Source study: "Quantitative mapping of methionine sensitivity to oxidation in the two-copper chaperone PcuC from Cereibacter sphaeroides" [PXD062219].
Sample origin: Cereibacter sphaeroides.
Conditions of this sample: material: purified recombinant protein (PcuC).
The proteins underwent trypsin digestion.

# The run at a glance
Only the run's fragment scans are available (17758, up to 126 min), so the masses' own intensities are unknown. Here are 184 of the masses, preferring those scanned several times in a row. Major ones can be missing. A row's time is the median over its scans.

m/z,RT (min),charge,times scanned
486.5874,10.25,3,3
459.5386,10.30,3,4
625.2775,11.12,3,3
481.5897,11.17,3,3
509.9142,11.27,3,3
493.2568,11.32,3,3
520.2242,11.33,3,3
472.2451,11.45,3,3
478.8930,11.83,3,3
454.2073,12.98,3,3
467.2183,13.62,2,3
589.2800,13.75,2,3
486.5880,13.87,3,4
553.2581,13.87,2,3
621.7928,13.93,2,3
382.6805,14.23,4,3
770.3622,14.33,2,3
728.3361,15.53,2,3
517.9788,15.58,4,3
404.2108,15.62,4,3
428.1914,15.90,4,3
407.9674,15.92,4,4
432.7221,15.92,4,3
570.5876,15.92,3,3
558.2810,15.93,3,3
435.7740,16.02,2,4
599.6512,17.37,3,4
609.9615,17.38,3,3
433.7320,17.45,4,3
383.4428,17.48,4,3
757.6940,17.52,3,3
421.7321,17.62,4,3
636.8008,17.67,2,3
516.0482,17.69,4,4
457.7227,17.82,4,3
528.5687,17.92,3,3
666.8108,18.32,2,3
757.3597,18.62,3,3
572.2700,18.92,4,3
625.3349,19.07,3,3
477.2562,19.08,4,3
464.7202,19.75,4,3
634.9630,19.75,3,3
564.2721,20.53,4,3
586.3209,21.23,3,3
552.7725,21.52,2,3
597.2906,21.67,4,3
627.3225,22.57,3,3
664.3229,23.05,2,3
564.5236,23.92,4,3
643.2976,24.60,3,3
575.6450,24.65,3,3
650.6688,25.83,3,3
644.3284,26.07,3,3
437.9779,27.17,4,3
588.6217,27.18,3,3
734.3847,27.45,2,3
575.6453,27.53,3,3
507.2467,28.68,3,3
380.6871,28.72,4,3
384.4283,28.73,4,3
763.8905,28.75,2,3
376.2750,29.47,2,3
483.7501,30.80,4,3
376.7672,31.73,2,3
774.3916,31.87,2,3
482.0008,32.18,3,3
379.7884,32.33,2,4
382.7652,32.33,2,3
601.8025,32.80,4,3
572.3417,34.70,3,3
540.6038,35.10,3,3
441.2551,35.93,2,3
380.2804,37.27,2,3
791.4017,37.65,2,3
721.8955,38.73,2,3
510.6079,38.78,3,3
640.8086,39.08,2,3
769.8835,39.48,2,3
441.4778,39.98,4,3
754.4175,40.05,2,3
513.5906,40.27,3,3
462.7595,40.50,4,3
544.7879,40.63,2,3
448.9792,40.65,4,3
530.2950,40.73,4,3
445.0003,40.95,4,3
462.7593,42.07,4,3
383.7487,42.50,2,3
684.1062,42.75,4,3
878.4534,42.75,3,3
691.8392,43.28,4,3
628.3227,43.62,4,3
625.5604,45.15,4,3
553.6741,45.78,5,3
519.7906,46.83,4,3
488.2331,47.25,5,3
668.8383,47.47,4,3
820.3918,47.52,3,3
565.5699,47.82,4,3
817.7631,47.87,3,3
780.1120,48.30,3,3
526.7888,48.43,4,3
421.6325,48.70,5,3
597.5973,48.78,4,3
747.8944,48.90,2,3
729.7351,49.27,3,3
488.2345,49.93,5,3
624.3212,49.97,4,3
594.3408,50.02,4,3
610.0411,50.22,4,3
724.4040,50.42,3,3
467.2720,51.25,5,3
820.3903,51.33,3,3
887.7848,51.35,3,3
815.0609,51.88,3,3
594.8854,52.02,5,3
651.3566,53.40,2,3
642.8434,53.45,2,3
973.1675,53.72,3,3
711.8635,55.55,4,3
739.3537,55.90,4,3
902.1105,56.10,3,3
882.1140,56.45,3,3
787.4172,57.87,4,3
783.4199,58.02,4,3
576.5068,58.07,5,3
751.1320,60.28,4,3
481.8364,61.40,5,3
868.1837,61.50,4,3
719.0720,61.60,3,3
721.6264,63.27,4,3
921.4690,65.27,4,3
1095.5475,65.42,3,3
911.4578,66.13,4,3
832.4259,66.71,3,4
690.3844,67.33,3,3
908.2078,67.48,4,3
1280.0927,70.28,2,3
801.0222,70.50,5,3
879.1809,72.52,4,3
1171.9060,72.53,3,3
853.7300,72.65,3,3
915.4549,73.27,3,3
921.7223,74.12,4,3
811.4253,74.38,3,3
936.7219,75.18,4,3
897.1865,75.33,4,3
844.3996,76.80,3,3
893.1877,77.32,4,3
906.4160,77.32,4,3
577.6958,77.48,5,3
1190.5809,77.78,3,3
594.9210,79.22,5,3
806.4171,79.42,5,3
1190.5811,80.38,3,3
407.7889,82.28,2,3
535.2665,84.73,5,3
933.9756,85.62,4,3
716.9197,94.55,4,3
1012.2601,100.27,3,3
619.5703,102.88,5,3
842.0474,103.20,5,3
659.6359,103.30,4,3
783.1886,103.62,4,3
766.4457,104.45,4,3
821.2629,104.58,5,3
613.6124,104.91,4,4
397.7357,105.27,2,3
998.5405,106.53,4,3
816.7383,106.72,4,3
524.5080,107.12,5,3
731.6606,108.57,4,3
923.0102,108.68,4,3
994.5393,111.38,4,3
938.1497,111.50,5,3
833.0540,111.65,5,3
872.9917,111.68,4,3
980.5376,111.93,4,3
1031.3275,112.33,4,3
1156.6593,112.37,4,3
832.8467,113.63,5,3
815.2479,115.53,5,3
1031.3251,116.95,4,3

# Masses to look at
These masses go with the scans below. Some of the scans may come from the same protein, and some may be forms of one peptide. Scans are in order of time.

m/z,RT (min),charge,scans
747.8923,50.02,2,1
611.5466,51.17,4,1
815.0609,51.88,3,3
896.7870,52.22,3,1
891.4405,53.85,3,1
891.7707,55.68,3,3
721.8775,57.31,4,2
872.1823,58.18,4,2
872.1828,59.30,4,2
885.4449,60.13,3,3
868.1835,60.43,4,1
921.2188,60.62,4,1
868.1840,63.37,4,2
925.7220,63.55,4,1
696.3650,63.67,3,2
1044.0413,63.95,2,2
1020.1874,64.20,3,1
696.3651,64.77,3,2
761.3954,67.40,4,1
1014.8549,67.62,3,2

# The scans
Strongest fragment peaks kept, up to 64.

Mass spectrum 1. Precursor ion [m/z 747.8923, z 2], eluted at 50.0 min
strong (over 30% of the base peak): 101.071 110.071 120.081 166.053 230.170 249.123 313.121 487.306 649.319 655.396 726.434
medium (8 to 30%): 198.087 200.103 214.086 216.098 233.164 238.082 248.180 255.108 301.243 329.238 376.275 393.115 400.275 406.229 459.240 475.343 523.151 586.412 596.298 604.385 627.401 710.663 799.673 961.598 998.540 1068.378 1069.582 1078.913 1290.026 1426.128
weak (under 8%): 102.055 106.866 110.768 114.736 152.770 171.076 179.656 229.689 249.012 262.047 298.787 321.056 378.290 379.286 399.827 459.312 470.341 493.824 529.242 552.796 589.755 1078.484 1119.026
Possible identities:
1) [TMT6plex]-VASPAAQSGAIFM[Oxidation] - 0.99
Annotation: Imm-Q at 101.071, y_1-CH4SO at 102.055, Imm-F at 120.081, y_1 at 166.053, internal-SGA-H2O at 198.087, internal-SGA at 216.098, intact tag at 230.170, y_2-CH4SO at 249.123, a_1 at 301.243, y_2 at 313.121, b_1 at 329.238, b_2 at 400.275, a_3 at 459.312, b_3 at 487.306, a_5 at 627.401, b_5 at 655.396, b_6 at 726.434, b_9 at 998.540, b_10 at 1069.582, y_11-NH3 at 1078.484

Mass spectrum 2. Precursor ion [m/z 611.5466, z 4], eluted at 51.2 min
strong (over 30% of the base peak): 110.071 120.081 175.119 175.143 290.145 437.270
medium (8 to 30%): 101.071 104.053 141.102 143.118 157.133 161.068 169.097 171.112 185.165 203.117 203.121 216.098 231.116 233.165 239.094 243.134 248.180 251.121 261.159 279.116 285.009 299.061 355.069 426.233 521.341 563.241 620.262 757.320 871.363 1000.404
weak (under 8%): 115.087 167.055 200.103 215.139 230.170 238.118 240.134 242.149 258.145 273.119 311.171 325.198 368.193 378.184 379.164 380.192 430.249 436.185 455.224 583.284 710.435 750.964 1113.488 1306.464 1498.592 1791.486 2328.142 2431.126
Possible identities:
1) VASPAAQSGAIFMVIENHGASDDR - 0.90
Annotation: Imm-Q at 101.071, Imm-M at 104.053, Imm-H at 110.071, Imm-F at 120.081, a_2 at 143.118, b_2 at 171.112, y_1 at 175.119, internal-SGA at 216.098, b_3-H2O at 240.134, internal-GAI at 242.149, b_3 at 258.145, y_2-NH3 at 273.119, y_2 at 290.145, internal-PAAQ at 368.193, internal-FMV at 378.184, y_7 2+ at 379.164, b_5 at 426.233, y_8 2+ at 436.185, internal-PAAQS at 455.224, y_5 at 563.241, y_6 at 620.262, y_7 at 757.320, y_8 at 871.363, y_9 at 1000.404, y_10 at 1113.488

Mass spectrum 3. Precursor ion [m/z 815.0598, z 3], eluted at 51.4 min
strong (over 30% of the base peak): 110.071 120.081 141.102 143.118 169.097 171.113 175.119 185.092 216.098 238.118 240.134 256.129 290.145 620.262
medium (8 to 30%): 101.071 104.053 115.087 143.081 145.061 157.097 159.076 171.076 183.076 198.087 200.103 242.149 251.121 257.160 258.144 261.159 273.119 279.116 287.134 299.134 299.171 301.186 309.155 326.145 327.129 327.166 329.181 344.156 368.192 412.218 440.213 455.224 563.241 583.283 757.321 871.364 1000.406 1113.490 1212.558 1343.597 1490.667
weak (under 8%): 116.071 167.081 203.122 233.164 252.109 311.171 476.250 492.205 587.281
The same neutral mass as scan 2, in a different charge state and at about the same time. Shared peaks include that scan's y_1, y_2, y_5, y_6, y_7, y_8, y_9 and y_10.
Possible identities:
1) VASPAAQSGAIFMVIENHGASDDR - 0.95
2) VASAPAQSGAIFMVIENHGASDDR - 0.05
The order of two neighbouring residues is in doubt.
Annotation for the first candidate: Imm-Q at 101.071, Imm-M at 104.053, Imm-H at 110.071, internal-AA-CO at 115.087, Imm-F at 120.081, internal-PA-CO at 141.102, internal-AA at 143.081, a_2 at 143.118, internal-SG at 145.061, internal-SP-CO at 157.097, internal-AS at 159.076, internal-SP-H2O at 167.081, internal-PA at 169.097, b_2 at 171.113, y_1 at 175.119, internal-SP at 185.092, internal-QS-H2O at 198.087, internal-AQ at 200.103, internal-QS at 216.098, internal-IF-CO at 233.164, internal-ASP-H2O at 238.118, b_3-H2O at 240.134, internal-GAI at 242.149, internal-FM-CO at 251.121, internal-NH at 252.109, internal-ASP at 256.129, b_3 at 258.144, internal-IF at 261.159, y_2-NH3 at 273.119, internal-FM at 279.116, internal-AQS at 287.134, y_2 at 290.145, internal-ASPA at 327.166, internal-SGAI at 329.181, internal-AQSG at 344.156, internal-PAAQ at 368.192, internal-PAAQS at 455.224, y_4 at 492.205, y_5 at 563.241, y_6 at 620.262, y_7 at 757.321, y_8 at 871.364, y_9 at 1000.406, y_10 at 1113.490, y_11 at 1212.558, y_12 at 1343.597, y_13 at 1490.667

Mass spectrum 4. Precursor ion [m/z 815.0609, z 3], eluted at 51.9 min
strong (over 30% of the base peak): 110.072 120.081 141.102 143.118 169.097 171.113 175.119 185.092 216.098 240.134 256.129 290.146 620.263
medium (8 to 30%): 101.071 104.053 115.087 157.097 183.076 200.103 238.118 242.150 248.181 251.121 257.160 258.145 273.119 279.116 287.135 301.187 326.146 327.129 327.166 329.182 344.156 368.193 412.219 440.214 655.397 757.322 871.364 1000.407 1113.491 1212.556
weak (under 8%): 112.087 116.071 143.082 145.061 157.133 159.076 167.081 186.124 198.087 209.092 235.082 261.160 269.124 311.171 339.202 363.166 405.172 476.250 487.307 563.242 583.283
Same precursor as scan 3. Shared peaks include scan 3's y_2, y_5, y_6, y_7, y_8, y_9, y_10 and y_11.
Possible identities:
1) VASPAAQSGAIFMVIENHGASDDR - 0.95
Annotation: Imm-Q at 101.071, Imm-M at 104.053, Imm-H at 110.072, Imm-R-NH3 at 112.087, internal-AA-CO at 115.087, Imm-F at 120.081, internal-PA-CO at 141.102, internal-AA at 143.082, a_2 at 143.118, internal-SG at 145.061, internal-SP-CO at 157.097, internal-AS at 159.076, internal-SP-H2O at 167.081, internal-PA at 169.097, b_2 at 171.113, y_1 at 175.119, internal-SP at 185.092, internal-QS-H2O at 198.087, internal-AQ at 200.103, internal-QS at 216.098, internal-ASP-H2O at 238.118, b_3-H2O at 240.134, internal-GAI at 242.150, internal-FM-CO at 251.121, internal-ASP at 256.129, b_3 at 258.145, internal-IF at 261.160, internal-AQS-H2O at 269.124, y_2-NH3 at 273.119, internal-FM at 279.116, internal-AQS at 287.135, y_2 at 290.146, internal-ASPA at 327.166, internal-SGAI at 329.182, internal-AQSG at 344.156, internal-PAAQ at 368.193, y_3 at 405.172, y_5 at 563.242, y_6 at 620.263, y_7 at 757.322, y_8 at 871.364, y_9 at 1000.407, y_10 at 1113.491, y_11 at 1212.556

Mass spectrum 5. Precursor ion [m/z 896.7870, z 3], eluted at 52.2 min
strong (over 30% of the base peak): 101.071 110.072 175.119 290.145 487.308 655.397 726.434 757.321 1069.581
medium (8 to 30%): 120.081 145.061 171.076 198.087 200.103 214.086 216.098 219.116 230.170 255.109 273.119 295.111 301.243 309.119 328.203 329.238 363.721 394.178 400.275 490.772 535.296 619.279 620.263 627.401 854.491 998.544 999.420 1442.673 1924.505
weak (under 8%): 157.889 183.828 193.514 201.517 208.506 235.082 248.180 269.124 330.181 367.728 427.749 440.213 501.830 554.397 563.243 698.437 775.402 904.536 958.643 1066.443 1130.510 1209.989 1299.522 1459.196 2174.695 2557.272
Against scan 4, this peptide measures about 245.18 Da heavier. Recurring here: that scan's y_1, y_2, y_5, y_6 and y_7.
Possible identities:
1) [TMT6plex]-VASPAAQSGAIFM[Oxidation]VIENHGASDDR - 0.90
Annotation: Imm-Q at 101.071, Imm-H at 110.072, Imm-F at 120.081, internal-SG at 145.061, y_1 at 175.119, internal-QS-H2O at 198.087, internal-AQ at 200.103, internal-QS at 216.098, intact tag at 230.170, y_2-NH3 at 273.119, y_2 at 290.145, internal-FM[Oxidation] at 295.111, a_1 at 301.243, b_1 at 329.238, internal-FM[Oxidation]V at 394.178, b_2 at 400.275, b_3 at 487.308, y_5 at 563.243, y_6 at 620.263, a_5 at 627.401, b_5 at 655.397, a_6 at 698.437, b_6 at 726.434, y_7 at 757.321, b_7 at 854.491, b_9 at 998.544, b_10 at 1069.581

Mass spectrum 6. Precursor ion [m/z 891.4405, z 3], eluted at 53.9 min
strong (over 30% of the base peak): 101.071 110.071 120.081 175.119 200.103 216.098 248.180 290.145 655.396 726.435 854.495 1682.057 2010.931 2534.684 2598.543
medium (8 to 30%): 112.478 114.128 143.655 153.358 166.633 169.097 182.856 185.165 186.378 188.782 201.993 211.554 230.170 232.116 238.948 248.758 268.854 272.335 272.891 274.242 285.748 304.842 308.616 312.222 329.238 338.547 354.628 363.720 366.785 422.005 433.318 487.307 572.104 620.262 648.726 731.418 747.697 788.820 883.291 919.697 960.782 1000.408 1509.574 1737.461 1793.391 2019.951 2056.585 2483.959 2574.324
Compared with scan 4, this peptide measures about 229.14 Da heavier. Shared peaks include scan 4's y_1, y_2, y_6 and y_9.
Possible identities:
1) [TMT6plex]-VASPAAQSGAIFMVIENHGASDDR - 0.90
Annotation: Imm-Q at 101.071, Imm-H at 110.071, Imm-F at 120.081, y_1 at 175.119, internal-SGA at 216.098, intact tag at 230.170, y_2 at 290.145, b_1 at 329.238, b_3 at 487.307, y_6 at 620.262, b_5 at 655.396, b_6 at 726.435, b_7 at 854.495, y_9 at 1000.408

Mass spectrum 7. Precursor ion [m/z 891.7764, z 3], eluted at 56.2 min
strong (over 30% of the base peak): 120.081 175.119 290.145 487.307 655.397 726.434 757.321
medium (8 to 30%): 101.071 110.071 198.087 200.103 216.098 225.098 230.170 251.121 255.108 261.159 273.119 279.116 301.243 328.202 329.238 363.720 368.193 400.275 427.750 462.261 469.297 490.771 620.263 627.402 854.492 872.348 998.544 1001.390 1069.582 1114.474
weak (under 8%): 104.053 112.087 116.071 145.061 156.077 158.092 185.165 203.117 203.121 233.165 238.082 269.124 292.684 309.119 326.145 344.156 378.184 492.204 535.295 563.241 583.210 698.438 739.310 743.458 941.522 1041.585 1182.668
Relative to scan 6, this peptide measures about 1.01 Da heavier. Recurring here: that scan's b_1, b_3, b_5, b_6, b_7, y_1, y_2 and y_6.
Possible identities:
1) [TMT6plex]-VASPAAQSGAIFMVIEN[Deamidated]HGASDDR - 0.99
Annotation: Imm-Q at 101.071, Imm-M at 104.053, Imm-H at 110.071, Imm-R-NH3 at 112.087, Imm-F at 120.081, internal-SG at 145.061, y_1-NH3 at 158.092, y_1 at 175.119, internal-QS-H2O at 198.087, internal-AQ at 200.103, internal-QS at 216.098, intact tag at 230.170, internal-IF-CO at 233.165, internal-FM-CO at 251.121, internal-IF at 261.159, y_2-NH3 at 273.119, internal-FM at 279.116, y_2 at 290.145, a_1 at 301.243, b_1 at 329.238, internal-AQSG at 344.156, internal-PAAQ at 368.193, internal-FMV at 378.184, b_2 at 400.275, b_3-H2O at 469.297, b_3 at 487.307, y_4 at 492.204, y_5 at 563.241, y_6 at 620.263, a_5 at 627.402, b_5 at 655.397, a_6 at 698.438, b_6 at 726.434, y_7-H2O at 739.310, y_7 at 757.321, b_7 at 854.492, y_8 at 872.348, b_8 at 941.522, b_9 at 998.544, y_9 at 1001.390, a_10 at 1041.585, b_10 at 1069.582, y_10 at 1114.474, b_11 at 1182.668

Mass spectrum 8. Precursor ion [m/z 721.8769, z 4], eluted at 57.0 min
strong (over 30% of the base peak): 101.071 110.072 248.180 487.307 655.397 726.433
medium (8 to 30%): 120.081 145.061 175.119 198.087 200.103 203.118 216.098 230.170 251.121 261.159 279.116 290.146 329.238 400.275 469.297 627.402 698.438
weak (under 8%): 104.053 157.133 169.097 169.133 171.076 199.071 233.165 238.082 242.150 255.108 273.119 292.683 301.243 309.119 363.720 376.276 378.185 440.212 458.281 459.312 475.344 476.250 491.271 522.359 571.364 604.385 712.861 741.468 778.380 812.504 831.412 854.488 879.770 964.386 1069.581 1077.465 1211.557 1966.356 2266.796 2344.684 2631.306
Relative to scan 6, the neutral mass is about 212.18 Da heavier. Recurring here: scan 6's b_1, b_3, b_5, b_6 and b_7.
Possible identities:
1) [TMT6plex]-VASPAAQSGAIFMVIENHGASDDRLV - 0.90
Annotation: Imm-Q at 101.071, Imm-M at 104.053, Imm-H at 110.072, Imm-F at 120.081, internal-SG at 145.061, internal-PA at 169.097, internal-QS-H2O at 198.087, internal-AQ at 200.103, internal-QS at 216.098, intact tag at 230.170, internal-IF-CO at 233.165, internal-GAI at 242.150, internal-FM-CO at 251.121, internal-QSG-H2O at 255.108, internal-IF at 261.159, internal-QSG at 273.119, internal-FM at 279.116, a_1 at 301.243, b_1 at 329.238, internal-FMV at 378.185, b_2 at 400.275, a_3 at 459.312, b_3-H2O at 469.297, b_3 at 487.307, internal-IFMV at 491.271, a_5 at 627.402, b_5 at 655.397, a_6 at 698.438, y_13 2+ at 712.861, b_6 at 726.433, y_14 2+ at 778.380, b_7 at 854.488, b_10 at 1069.581

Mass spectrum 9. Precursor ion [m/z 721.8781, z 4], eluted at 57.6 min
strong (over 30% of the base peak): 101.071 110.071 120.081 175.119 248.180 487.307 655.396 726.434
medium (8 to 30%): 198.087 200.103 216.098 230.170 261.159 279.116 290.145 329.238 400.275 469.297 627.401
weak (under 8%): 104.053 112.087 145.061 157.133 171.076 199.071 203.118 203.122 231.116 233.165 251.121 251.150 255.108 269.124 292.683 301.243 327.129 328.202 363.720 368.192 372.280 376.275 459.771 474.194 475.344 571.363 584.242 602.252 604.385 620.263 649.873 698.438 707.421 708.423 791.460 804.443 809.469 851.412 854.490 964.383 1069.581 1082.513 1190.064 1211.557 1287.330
The same precursor as scan 8. The peaks in common include that scan's b_1, b_2, b_3, b_5, b_6, b_7 and b_10.
Possible identities:
1) [TMT6plex]-VASPAAQSGAIFMVIENHGASDDRLV - 0.90
Annotation: Imm-Q at 101.071, Imm-M at 104.053, Imm-H at 110.071, Imm-R-NH3 at 112.087, Imm-F at 120.081, internal-SG at 145.061, internal-QS-H2O at 198.087, internal-AQ at 200.103, internal-MV-CO at 203.122, internal-QS at 216.098, intact tag at 230.170, internal-MV at 231.116, internal-IF-CO at 233.165, internal-FM-CO at 251.121, internal-IF at 261.159, internal-FM at 279.116, a_1 at 301.243, b_1 at 329.238, internal-PAAQ at 368.192, a_2 at 372.280, b_2 at 400.275, b_3-H2O at 469.297, internal-SDDR at 474.194, b_3 at 487.307, a_5 at 627.401, b_5 at 655.396, a_6 at 698.438, b_6-H2O at 708.423, b_6 at 726.434, b_7 at 854.490, b_10 at 1069.581

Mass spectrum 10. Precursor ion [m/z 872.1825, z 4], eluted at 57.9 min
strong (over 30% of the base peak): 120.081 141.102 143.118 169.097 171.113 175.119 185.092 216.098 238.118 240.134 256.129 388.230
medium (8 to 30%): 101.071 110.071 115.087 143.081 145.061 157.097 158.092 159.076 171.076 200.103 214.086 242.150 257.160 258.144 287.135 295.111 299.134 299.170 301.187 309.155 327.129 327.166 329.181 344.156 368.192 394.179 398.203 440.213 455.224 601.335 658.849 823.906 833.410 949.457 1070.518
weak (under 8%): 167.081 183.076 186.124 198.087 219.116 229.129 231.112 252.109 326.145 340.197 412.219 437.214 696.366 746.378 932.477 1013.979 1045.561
Relative to scan 4, the neutral mass is about 1042.54 Da heavier. Shared peaks include scan 4's b_2, b_3 and y_1.
Possible identities:
1) VASPAAQSGAIFM[Oxidation]VIENHGASDDRLVSAATDAAAR - 0.85
Annotation: Imm-Q at 101.071, Imm-H at 110.071, Imm-F at 120.081, a_2 at 143.118, y_1-NH3 at 158.092, b_2 at 171.113, y_1 at 175.119, internal-SGA-H2O at 198.087, internal-SGA at 216.098, y_2-NH3 at 229.129, internal-ASP-H2O at 238.118, b_3-H2O at 240.134, internal-GAI at 242.150, internal-ASP at 256.129, b_3 at 258.144, internal-AQS at 287.135, internal-ASPA at 327.166, internal-SGAI at 329.181, internal-AQSG at 344.156, internal-PAAQ at 368.192, y_4 at 388.230, internal-FM[Oxidation]V at 394.179, internal-PAAQS at 455.224, y_12 2+ at 601.335, y_13 2+ at 658.849, y_8 at 746.378, y_17 2+ at 823.906, y_9 at 833.410, y_10 at 932.477, y_19 2+ at 949.457, y_20 2+ at 1013.979, y_11 at 1045.561, y_21 2+ at 1070.518

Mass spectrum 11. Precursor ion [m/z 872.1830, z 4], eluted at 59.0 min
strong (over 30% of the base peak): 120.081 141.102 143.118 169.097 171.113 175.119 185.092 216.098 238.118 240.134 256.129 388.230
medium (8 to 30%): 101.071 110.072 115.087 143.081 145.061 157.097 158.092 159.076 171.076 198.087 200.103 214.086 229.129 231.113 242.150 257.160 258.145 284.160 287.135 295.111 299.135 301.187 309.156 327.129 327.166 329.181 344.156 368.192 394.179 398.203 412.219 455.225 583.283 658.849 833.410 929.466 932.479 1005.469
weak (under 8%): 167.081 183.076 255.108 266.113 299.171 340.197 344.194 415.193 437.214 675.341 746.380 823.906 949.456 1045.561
Same precursor as scan 10. Shared peaks include that scan's y_4, y_8, y_9, y_10, y_11, y_13 2+, y_17 2+ and y_19 2+.
Possible identities:
1) VASPAAQSGAIFM[Oxidation]VIENHGASDDRLVSAATDAAAR - 0.85
Annotation: Imm-Q at 101.071, Imm-H at 110.072, Imm-F at 120.081, a_2 at 143.118, y_1-NH3 at 158.092, b_2 at 171.113, y_1 at 175.119, internal-SGA-H2O at 198.087, internal-SGA at 216.098, y_2-NH3 at 229.129, internal-ASP-H2O at 238.118, b_3-H2O at 240.134, internal-GAI at 242.150, internal-ASP at 256.129, b_3 at 258.145, internal-AQS at 287.135, internal-ASPA at 327.166, internal-SGAI at 329.181, internal-AQSG at 344.156, internal-PAAQ at 368.192, y_4 at 388.230, internal-FM[Oxidation]V at 394.179, internal-PAAQS at 455.225, y_13 2+ at 658.849, y_7 at 675.341, y_8 at 746.380, y_17 2+ at 823.906, y_9 at 833.410, y_10 at 932.479, y_19 2+ at 949.456, y_20-NH3 2+ at 1005.469, y_11 at 1045.561

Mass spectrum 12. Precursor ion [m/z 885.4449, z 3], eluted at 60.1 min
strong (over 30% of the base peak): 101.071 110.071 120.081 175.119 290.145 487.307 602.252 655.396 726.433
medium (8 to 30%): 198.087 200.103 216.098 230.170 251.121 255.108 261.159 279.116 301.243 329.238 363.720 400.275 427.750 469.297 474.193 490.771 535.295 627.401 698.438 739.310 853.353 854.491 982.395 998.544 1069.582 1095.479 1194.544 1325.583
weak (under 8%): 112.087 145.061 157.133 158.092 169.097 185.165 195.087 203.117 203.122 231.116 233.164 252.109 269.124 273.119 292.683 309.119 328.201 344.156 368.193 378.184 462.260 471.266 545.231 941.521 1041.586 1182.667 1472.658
Possible identities:
1) [TMT6plex]-VASPAAQSGAIFMVIENHGAS[Dehydrated]DDR - 0.50
2) [TMT6plex]-VASPAAQSGAIFMVIENHGASD[Dehydrated]DR - 0.40
Localization is not certain.
Annotation for the first candidate: Imm-Q at 101.071, Imm-H at 110.071, Imm-R-NH3 at 112.087, Imm-F at 120.081, internal-SG at 145.061, y_1-NH3 at 158.092, internal-PA at 169.097, y_1 at 175.119, internal-HG at 195.087, internal-GAS[Dehydrated] at 198.087, internal-AQ at 200.103, internal-MV-CO at 203.122, internal-QS at 216.098, intact tag at 230.170, internal-MV at 231.116, internal-IF-CO at 233.164, internal-FM-CO at 251.121, internal-NH at 252.109, internal-IF at 261.159, y_5 2+ at 273.119, internal-FM at 279.116, y_2 at 290.145, a_1 at 301.243, b_1 at 329.238, internal-AQSG at 344.156, internal-PAAQ at 368.193, internal-FMV at 378.184, b_2 at 400.275, b_3-H2O at 469.297, y_4 at 474.193, b_3 at 487.307, y_5 at 545.231, y_6 at 602.252, a_5 at 627.401, b_5 at 655.396, a_6 at 698.438, b_6 at 726.433, y_7 at 739.310, y_8 at 853.353, b_7 at 854.491, b_8 at 941.521, y_9 at 982.395, b_9 at 998.544, a_10 at 1041.586, b_10 at 1069.582, y_10 at 1095.479, b_11 at 1182.667, y_11 at 1194.544, y_12 at 1325.583, y_13 at 1472.658

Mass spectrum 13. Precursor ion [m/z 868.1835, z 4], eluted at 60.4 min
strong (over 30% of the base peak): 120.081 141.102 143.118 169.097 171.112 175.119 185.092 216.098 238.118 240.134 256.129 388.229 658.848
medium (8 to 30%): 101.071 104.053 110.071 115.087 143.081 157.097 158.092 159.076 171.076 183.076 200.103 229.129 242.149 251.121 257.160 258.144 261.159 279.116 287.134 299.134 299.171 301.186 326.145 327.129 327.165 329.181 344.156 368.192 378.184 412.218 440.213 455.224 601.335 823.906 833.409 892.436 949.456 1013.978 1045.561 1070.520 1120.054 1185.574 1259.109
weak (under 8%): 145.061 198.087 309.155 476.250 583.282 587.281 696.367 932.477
Relative to scan 10, the neutral mass is about 16.00 Da lighter. Recurring here: scan 10's y_10, y_11, y_12 2+, y_13 2+, y_17 2+, y_19 2+, y_20 2+ and y_21 2+.
Possible identities:
1) VASPAAQSGAIFMVIENHGASDDRLVSAATDAAAR - 0.98
Annotation: Imm-Q at 101.071, Imm-M at 104.053, Imm-H at 110.071, internal-AA-CO at 115.087, Imm-F at 120.081, internal-PA-CO at 141.102, internal-AA at 143.081, a_2 at 143.118, internal-SG at 145.061, internal-SP-CO at 157.097, y_1-NH3 at 158.092, internal-AS at 159.076, internal-PA at 169.097, b_2 at 171.112, y_1 at 175.119, internal-SP at 185.092, internal-QS-H2O at 198.087, internal-AQ at 200.103, internal-QS at 216.098, y_2-NH3 at 229.129, internal-ASP-H2O at 238.118, b_3-H2O at 240.134, internal-GAI at 242.149, internal-FM-CO at 251.121, internal-ASP at 256.129, b_3 at 258.144, internal-IF at 261.159, internal-FM at 279.116, internal-AQS at 287.134, internal-ASPA at 327.165, internal-SGAI at 329.181, internal-AQSG at 344.156, internal-PAAQ at 368.192, internal-FMV at 378.184, y_4 at 388.229, internal-PAAQS at 455.224, y_6-NH3 at 587.281, y_12 2+ at 601.335, y_13 2+ at 658.848, y_17 2+ at 823.906, y_9 at 833.409, y_18 2+ at 892.436, y_10 at 932.477, y_19 2+ at 949.456, y_20 2+ at 1013.978, y_11 at 1045.561, y_21 2+ at 1070.520, y_22 2+ at 1120.054, y_23 2+ at 1185.574, y_24 2+ at 1259.109

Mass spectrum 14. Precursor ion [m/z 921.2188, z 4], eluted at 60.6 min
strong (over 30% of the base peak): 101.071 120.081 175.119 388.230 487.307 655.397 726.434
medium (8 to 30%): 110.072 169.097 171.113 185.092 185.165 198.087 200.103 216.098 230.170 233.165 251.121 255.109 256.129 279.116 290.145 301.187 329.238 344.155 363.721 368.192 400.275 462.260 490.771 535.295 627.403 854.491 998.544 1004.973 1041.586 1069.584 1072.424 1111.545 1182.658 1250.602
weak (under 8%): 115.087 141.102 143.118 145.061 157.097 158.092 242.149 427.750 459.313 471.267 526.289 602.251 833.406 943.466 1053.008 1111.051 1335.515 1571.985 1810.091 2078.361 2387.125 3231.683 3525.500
Possible identities:
1) [TMT6plex]-VASPAAQSGAIFMVIEN[Ammonia-loss]HGASDDRLVSAATDAAAR - 0.30
Annotation: Imm-Q at 101.071, Imm-H at 110.072, Imm-F at 120.081, internal-PA-CO at 141.102, internal-SG at 145.061, internal-SP-CO at 157.097, y_1-NH3 at 158.092, internal-PA at 169.097, y_1 at 175.119, internal-SP at 185.092, internal-QS-H2O at 198.087, internal-AQ at 200.103, internal-QS at 216.098, intact tag at 230.170, internal-GAI at 242.149, internal-FM-CO at 251.121, internal-ASP at 256.129, internal-FM at 279.116, b_1 at 329.238, internal-AQSG at 344.155, internal-PAAQ at 368.192, y_4 at 388.230, b_2 at 400.275, a_3 at 459.313, b_3 at 487.307, a_5 at 627.403, b_5 at 655.397, b_6 at 726.434, y_9 at 833.406, b_7 at 854.491, y_28 3+ at 943.466, b_9 at 998.544, a_10 at 1041.586, y_21-H2O 2+ at 1053.008, b_10 at 1069.584, y_22 2+ at 1111.545, b_11 at 1182.658, y_24 2+ at 1250.602

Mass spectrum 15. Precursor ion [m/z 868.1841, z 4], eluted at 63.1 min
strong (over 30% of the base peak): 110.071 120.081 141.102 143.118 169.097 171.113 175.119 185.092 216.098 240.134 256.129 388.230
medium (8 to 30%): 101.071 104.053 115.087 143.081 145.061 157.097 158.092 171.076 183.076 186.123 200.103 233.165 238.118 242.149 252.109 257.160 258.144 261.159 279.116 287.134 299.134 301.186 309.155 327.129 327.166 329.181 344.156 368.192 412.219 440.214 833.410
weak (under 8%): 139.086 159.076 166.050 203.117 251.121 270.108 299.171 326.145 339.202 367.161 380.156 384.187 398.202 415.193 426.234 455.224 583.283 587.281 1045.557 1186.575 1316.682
The same precursor as scan 13, but 3 min later. The peaks in common include that scan's b_2, b_3, y_1, y_4, y_9 and y_11.
Possible identities:
1) VASPAAQSGAIFMVIENHGASDDRLVSAATDAAAR - 0.60
Annotation: Imm-Q at 101.071, Imm-M at 104.053, Imm-H at 110.071, Imm-F at 120.081, a_2 at 143.118, y_1-NH3 at 158.092, b_2 at 171.113, y_1 at 175.119, internal-SGA at 216.098, internal-ASP-H2O at 238.118, b_3-H2O at 240.134, internal-GAI at 242.149, internal-ASP at 256.129, b_3 at 258.144, internal-AQS at 287.134, internal-ASPA at 327.166, internal-SGAI at 329.181, internal-AQSG at 344.156, internal-PAAQ at 368.192, y_4 at 388.230, b_5 at 426.234, internal-PAAQS at 455.224, y_6-NH3 at 587.281, y_9 at 833.410, y_11 at 1045.557, y_13 at 1316.682

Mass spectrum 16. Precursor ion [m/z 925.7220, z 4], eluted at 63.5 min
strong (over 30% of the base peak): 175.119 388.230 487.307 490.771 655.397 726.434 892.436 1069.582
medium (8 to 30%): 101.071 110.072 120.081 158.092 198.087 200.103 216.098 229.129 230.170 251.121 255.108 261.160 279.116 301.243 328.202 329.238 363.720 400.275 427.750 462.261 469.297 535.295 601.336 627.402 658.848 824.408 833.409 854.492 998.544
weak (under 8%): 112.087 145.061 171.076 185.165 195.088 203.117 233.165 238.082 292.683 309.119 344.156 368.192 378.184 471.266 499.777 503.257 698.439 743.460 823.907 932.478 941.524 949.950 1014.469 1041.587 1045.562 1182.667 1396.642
Relative to scan 13, the neutral mass is about 230.15 Da heavier. Shared peaks include that scan's y_4, y_9, y_10, y_11, y_12 2+, y_13 2+, y_17 2+ and y_18 2+.
Possible identities:
1) [TMT6plex]-VASPAAQSGAIFMVIEN[Deamidated]HGASDDRLVSAATDAAAR - 0.95
Annotation: Imm-Q at 101.071, Imm-H at 110.072, Imm-R-NH3 at 112.087, Imm-F at 120.081, internal-SG at 145.061, y_1-NH3 at 158.092, y_1 at 175.119, internal-HG at 195.088, internal-QS-H2O at 198.087, internal-AQ at 200.103, internal-QS at 216.098, y_2-NH3 at 229.129, intact tag at 230.170, internal-IF-CO at 233.165, internal-FM-CO at 251.121, internal-IF at 261.160, internal-FM at 279.116, a_1 at 301.243, b_1 at 329.238, internal-AQSG at 344.156, internal-PAAQ at 368.192, internal-FMV at 378.184, y_4 at 388.230, b_2 at 400.275, b_3-H2O at 469.297, b_3 at 487.307, y_5 at 503.257, y_12 2+ at 601.336, a_5 at 627.402, b_5 at 655.397, y_13 2+ at 658.848, a_6 at 698.439, b_6 at 726.434, y_17 2+ at 823.907, y_17 2+ isotope at 824.408, y_9 at 833.409, b_7 at 854.492, y_18 2+ at 892.436, y_10 at 932.478, b_8 at 941.524, y_19 2+ at 949.950, b_9 at 998.544, y_20 2+ at 1014.469, a_10 at 1041.587, y_11 at 1045.562, b_10 at 1069.582, b_11 at 1182.667

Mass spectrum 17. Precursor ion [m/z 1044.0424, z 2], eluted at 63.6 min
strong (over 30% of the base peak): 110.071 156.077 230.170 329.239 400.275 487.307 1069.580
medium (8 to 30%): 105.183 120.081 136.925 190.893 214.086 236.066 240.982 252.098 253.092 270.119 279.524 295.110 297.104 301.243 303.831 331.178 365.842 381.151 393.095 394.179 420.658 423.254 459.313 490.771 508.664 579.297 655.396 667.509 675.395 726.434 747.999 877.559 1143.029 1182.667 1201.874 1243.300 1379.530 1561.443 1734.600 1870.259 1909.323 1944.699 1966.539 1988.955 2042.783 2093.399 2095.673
Against scan 1, this peptide measures about 592.30 Da heavier. The peaks in common include that scan's b_1, b_2, b_3, b_5, b_6 and b_10.
Possible identities:
1) [TMT6plex]-VASPAAQSGAIFM[Oxidation]VIENH - 0.99
Annotation: Imm-H at 110.071, Imm-F at 120.081, y_1 at 156.077, intact tag at 230.170, y_2-NH3 at 253.092, y_2 at 270.119, internal-FM[Oxidation] at 295.110, a_1 at 301.243, b_1 at 329.239, y_3-H2O at 381.151, internal-FM[Oxidation]V at 394.179, b_2 at 400.275, a_3 at 459.313, b_3 at 487.307, b_5 at 655.396, b_6 at 726.434, b_10 at 1069.580, b_11 at 1182.667

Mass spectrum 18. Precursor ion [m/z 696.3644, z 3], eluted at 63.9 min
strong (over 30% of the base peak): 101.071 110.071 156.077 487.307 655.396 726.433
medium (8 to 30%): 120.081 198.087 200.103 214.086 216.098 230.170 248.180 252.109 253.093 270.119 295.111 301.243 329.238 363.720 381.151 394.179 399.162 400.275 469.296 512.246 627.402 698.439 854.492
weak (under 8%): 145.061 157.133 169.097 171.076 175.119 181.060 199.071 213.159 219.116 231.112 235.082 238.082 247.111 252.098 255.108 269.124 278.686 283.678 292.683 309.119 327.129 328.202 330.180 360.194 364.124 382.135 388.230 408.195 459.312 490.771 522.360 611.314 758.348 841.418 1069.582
Same neutral mass as scan 17, at another charge and at about the same time. The peaks in common include scan 17's b_1, b_2, b_3, b_5, b_6, b_10, y_1 and y_2.
Possible identities:
1) [TMT6plex]-VASPAAQSGAIFM[Oxidation]VIENH - 0.99
Annotation: Imm-Q at 101.071, Imm-H at 110.071, Imm-F at 120.081, internal-SG at 145.061, y_1 at 156.077, internal-PA at 169.097, internal-QS-H2O at 198.087, internal-AQ at 200.103, internal-VI at 213.159, internal-QS at 216.098, internal-M[Oxidation]V-CO at 219.116, intact tag at 230.170, internal-M[Oxidation]V at 247.111, y_2-H2O at 252.109, y_2-NH3 at 253.093, y_2 at 270.119, internal-FM[Oxidation] at 295.111, a_1 at 301.243, b_1 at 329.238, internal-M[Oxidation]VI at 360.194, y_3-H2O at 381.151, y_3-NH3 at 382.135, internal-FM[Oxidation]V at 394.179, y_3 at 399.162, b_2 at 400.275, internal-IFM[Oxidation] at 408.195, a_3 at 459.312, b_3-H2O at 469.296, b_3 at 487.307, y_4 at 512.246, y_5 at 611.314, a_5 at 627.402, b_5 at 655.396, a_6 at 698.439, b_6 at 726.433, y_6 at 758.348, y_7-CH4SO at 841.418, b_7 at 854.492, b_10 at 1069.582

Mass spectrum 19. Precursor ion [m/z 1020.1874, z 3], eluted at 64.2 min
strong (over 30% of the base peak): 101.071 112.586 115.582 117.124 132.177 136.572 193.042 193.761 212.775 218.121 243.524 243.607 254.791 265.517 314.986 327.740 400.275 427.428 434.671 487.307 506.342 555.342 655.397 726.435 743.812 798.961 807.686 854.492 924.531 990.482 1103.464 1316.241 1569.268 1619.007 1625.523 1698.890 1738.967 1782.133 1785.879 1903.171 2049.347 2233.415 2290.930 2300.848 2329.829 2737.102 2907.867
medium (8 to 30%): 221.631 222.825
Against scan 5, the neutral mass is about 370.20 Da heavier. The peaks in common include that scan's b_2, b_3, b_5, b_6 and b_7. Shifted by that mass: scan 5's y_6 to 990.482 (y_10 here).
Possible identities:
1) [TMT6plex]-VASPAAQSGAIFM[Oxidation]VIENHGASDDRLVSA - 0.60
Annotation: Imm-Q at 101.071, b_2 at 400.275, b_3 at 487.307, b_5 at 655.397, b_6 at 726.435, b_7 at 854.492, y_10 at 990.482

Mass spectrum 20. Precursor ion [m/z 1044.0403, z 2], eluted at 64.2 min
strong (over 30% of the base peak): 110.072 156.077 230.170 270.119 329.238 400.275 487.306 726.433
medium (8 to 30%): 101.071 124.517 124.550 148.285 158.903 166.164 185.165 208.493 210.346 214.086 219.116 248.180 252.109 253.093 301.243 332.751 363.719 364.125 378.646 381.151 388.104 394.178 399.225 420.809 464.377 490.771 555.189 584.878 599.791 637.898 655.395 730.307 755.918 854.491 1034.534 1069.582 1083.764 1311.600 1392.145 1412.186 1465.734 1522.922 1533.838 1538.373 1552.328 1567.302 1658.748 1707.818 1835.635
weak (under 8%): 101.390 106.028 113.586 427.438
The same precursor as scan 17. The peaks in common include that scan's b_1, b_2, b_3, b_5, b_6, b_10, y_1 and y_2.
Possible identities:
1) [TMT6plex]-VASPAAQSGAIFM[Oxidation]VIENH - 0.99
Annotation: Imm-Q at 101.071, Imm-H at 110.072, y_1 at 156.077, intact tag at 230.170, y_2-H2O at 252.109, y_2-NH3 at 253.093, y_2 at 270.119, a_1 at 301.243, b_1 at 329.238, y_3-H2O at 381.151, internal-FM[Oxidation]V at 394.178, b_2 at 400.275, b_3 at 487.306, b_5 at 655.395, b_6 at 726.433, b_7 at 854.491, b_10 at 1069.582

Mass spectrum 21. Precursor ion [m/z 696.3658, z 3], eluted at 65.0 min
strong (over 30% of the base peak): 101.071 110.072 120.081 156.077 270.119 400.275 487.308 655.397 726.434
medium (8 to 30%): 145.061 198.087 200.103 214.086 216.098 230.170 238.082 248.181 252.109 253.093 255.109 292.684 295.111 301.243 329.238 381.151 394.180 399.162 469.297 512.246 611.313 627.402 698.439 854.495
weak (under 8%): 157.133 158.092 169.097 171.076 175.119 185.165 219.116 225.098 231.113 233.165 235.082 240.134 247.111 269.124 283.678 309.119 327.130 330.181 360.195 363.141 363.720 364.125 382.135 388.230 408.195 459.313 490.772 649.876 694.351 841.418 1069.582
The same precursor as scan 18. Recurring here: that scan's b_6, b_7, b_10, y_1, y_2, y_3, y_4 and y_5.
Possible identities:
1) [TMT6plex]-VASPAAQSGAIFM[Oxidation]VIENH - 0.99
Annotation: Imm-Q at 101.071, Imm-H at 110.072, Imm-F at 120.081, internal-SG at 145.061, y_1 at 156.077, internal-PA at 169.097, internal-QS-H2O at 198.087, internal-AQ at 200.103, internal-QS at 216.098, internal-M[Oxidation]V-CO at 219.116, intact tag at 230.170, internal-PAA at 240.134, internal-M[Oxidation]V at 247.111, y_2-H2O at 252.109, y_2-NH3 at 253.093, y_2 at 270.119, internal-FM[Oxidation] at 295.111, a_1 at 301.243, b_1 at 329.238, internal-M[Oxidation]VI at 360.195, y_3-H2O at 381.151, y_3-NH3 at 382.135, internal-FM[Oxidation]V at 394.180, y_3 at 399.162, b_2 at 400.275, internal-IFM[Oxidation] at 408.195, a_3 at 459.313, b_3-H2O at 469.297, b_3 at 487.308, y_4 at 512.246, y_5 at 611.313, a_5 at 627.402, b_5 at 655.397, y_6-CH4SO at 694.351, a_6 at 698.439, b_6 at 726.434, y_7-CH4SO at 841.418, b_7 at 854.495, b_10 at 1069.582

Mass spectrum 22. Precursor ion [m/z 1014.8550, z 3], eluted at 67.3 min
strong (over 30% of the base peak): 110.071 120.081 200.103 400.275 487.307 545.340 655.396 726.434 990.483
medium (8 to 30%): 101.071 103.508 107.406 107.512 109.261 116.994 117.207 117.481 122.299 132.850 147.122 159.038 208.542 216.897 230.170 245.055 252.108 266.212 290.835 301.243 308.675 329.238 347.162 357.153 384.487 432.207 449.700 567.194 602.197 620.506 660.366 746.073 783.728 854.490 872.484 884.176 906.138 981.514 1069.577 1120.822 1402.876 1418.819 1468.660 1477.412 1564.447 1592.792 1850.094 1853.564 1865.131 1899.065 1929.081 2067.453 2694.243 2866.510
Against scan 9, the neutral mass is about 158.06 Da heavier. Recurring here: that scan's b_1, b_2, b_3, b_5, b_6, b_7 and b_10.
Possible identities:
1) [TMT6plex]-VASPAAQSGAIFMVIENHGASDDRLVSA - 0.90
Annotation: Imm-Q at 101.071, Imm-H at 110.071, Imm-F at 120.081, intact tag at 230.170, a_1 at 301.243, b_1 at 329.238, b_2 at 400.275, b_3 at 487.307, y_5 at 545.340, b_5 at 655.396, y_6 at 660.366, b_6 at 726.434, b_7 at 854.490, b_9-NH3 at 981.514, y_10 at 990.483, b_10 at 1069.577

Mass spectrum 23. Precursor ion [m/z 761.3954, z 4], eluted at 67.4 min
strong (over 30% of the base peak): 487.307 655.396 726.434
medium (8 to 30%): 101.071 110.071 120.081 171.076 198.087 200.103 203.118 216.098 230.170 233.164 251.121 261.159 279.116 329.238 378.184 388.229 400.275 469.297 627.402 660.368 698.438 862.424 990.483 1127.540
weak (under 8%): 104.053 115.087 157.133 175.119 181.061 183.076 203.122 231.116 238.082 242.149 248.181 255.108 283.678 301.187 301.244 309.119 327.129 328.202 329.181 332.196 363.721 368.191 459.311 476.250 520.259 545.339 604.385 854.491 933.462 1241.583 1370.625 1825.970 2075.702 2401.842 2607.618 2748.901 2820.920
Same neutral mass as scan 22, at another charge and at about the same time. Shared peaks include scan 22's b_2, b_3, b_5, b_6, b_7, y_5, y_6 and y_10.
Possible identities:
1) [TMT6plex]-VASPAAQSGAIFMVIENHGASDDRLVSA - 0.99
Annotation: Imm-Q at 101.071, Imm-M at 104.053, Imm-H at 110.071, Imm-F at 120.081, internal-QS-H2O at 198.087, internal-AQ at 200.103, internal-MV-CO at 203.122, internal-QS at 216.098, intact tag at 230.170, internal-MV at 231.116, internal-IF-CO at 233.164, internal-GAI at 242.149, internal-FM-CO at 251.121, internal-IF at 261.159, internal-FM at 279.116, a_1 at 301.244, internal-SGAI at 329.181, b_1 at 329.238, internal-AIF at 332.196, internal-PAAQ at 368.191, internal-FMV at 378.184, b_2 at 400.275, a_3 at 459.311, b_3-H2O at 469.297, b_3 at 487.307, y_5 at 545.339, a_5 at 627.402, b_5 at 655.396, y_6 at 660.368, a_6 at 698.438, b_6 at 726.434, b_7 at 854.491, y_8 at 862.424, y_9 at 933.462, y_10 at 990.483, y_11 at 1127.540, y_12 at 1241.583, y_13 at 1370.625

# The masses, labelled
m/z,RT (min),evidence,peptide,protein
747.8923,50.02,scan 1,[TMT6plex]-VASPAAQSGAIFM[Oxidation],Copper chaperone PCu(A)C (Q3J4W6)
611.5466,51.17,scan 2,VASPAAQSGAIFMVIENHGASDDR,Copper chaperone PCu(A)C (Q3J4W6)
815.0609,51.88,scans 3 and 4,VASPAAQSGAIFMVIENHGASDDR,Copper chaperone PCu(A)C (Q3J4W6)
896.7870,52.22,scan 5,[TMT6plex]-VASPAAQSGAIFM[Oxidation]VIENHGASDDR,Copper chaperone PCu(A)C (Q3J4W6)
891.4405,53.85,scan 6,[TMT6plex]-VASPAAQSGAIFMVIENHGASDDR,Copper chaperone PCu(A)C (Q3J4W6)
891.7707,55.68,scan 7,[TMT6plex]-VASPAAQSGAIFMVIEN[Deamidated]HGASDDR,Copper chaperone PCu(A)C (Q3J4W6)
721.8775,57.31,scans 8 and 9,[TMT6plex]-VASPAAQSGAIFMVIENHGASDDRLV,Copper chaperone PCu(A)C (Q3J4W6)
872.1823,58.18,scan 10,VASPAAQSGAIFM[Oxidation]VIENHGASDDRLVSAATDAAAR,Copper chaperone PCu(A)C (Q3J4W6)
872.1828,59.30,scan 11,VASPAAQSGAIFM[Oxidation]VIENHGASDDRLVSAATDAAAR,Copper chaperone PCu(A)C (Q3J4W6)
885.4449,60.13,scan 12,[TMT6plex]-VASPAAQSGAIFMVIENHGAS[Dehydrated]DDR (site uncertain),Copper chaperone PCu(A)C (Q3J4W6)
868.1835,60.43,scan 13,VASPAAQSGAIFMVIENHGASDDRLVSAATDAAAR,Copper chaperone PCu(A)C (Q3J4W6)
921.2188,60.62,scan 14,[TMT6plex]-VASPAAQSGAIFMVIEN[Ammonia-loss]HGASDDRLVSAATDAAAR (only a guess),"Copper chaperone PCu(A)C (Q3J4W6), if the peptide is right"
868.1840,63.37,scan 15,VASPAAQSGAIFMVIENHGASDDRLVSAATDAAAR (uncertain),"Copper chaperone PCu(A)C (Q3J4W6), if the peptide is right"
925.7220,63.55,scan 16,[TMT6plex]-VASPAAQSGAIFMVIEN[Deamidated]HGASDDRLVSAATDAAAR,Copper chaperone PCu(A)C (Q3J4W6)
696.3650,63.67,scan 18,[TMT6plex]-VASPAAQSGAIFM[Oxidation]VIENH,Copper chaperone PCu(A)C (Q3J4W6)
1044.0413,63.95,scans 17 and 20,[TMT6plex]-VASPAAQSGAIFM[Oxidation]VIENH,Copper chaperone PCu(A)C (Q3J4W6)
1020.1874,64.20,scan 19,[TMT6plex]-VASPAAQSGAIFM[Oxidation]VIENHGASDDRLVSA (uncertain),"Copper chaperone PCu(A)C (Q3J4W6), if the peptide is right"
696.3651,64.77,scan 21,[TMT6plex]-VASPAAQSGAIFM[Oxidation]VIENH,Copper chaperone PCu(A)C (Q3J4W6)
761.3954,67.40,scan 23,[TMT6plex]-VASPAAQSGAIFMVIENHGASDDRLVSA,Copper chaperone PCu(A)C (Q3J4W6)
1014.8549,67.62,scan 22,[TMT6plex]-VASPAAQSGAIFMVIENHGASDDRLVSA,Copper chaperone PCu(A)C (Q3J4W6)

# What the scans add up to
- Scans 1, 2, 3, 4, 5, 6, 7, 8, 9, 10, 11, 12, 13, 16, 17, 18, 20, 21, 22 and 23: 6 peptides of Copper chaperone PCu(A)C (RSP_2017, Q3J4W6). These scans cover residues 34-68 of its 160 residues. Scans 14, 15 and 19 may belong here too.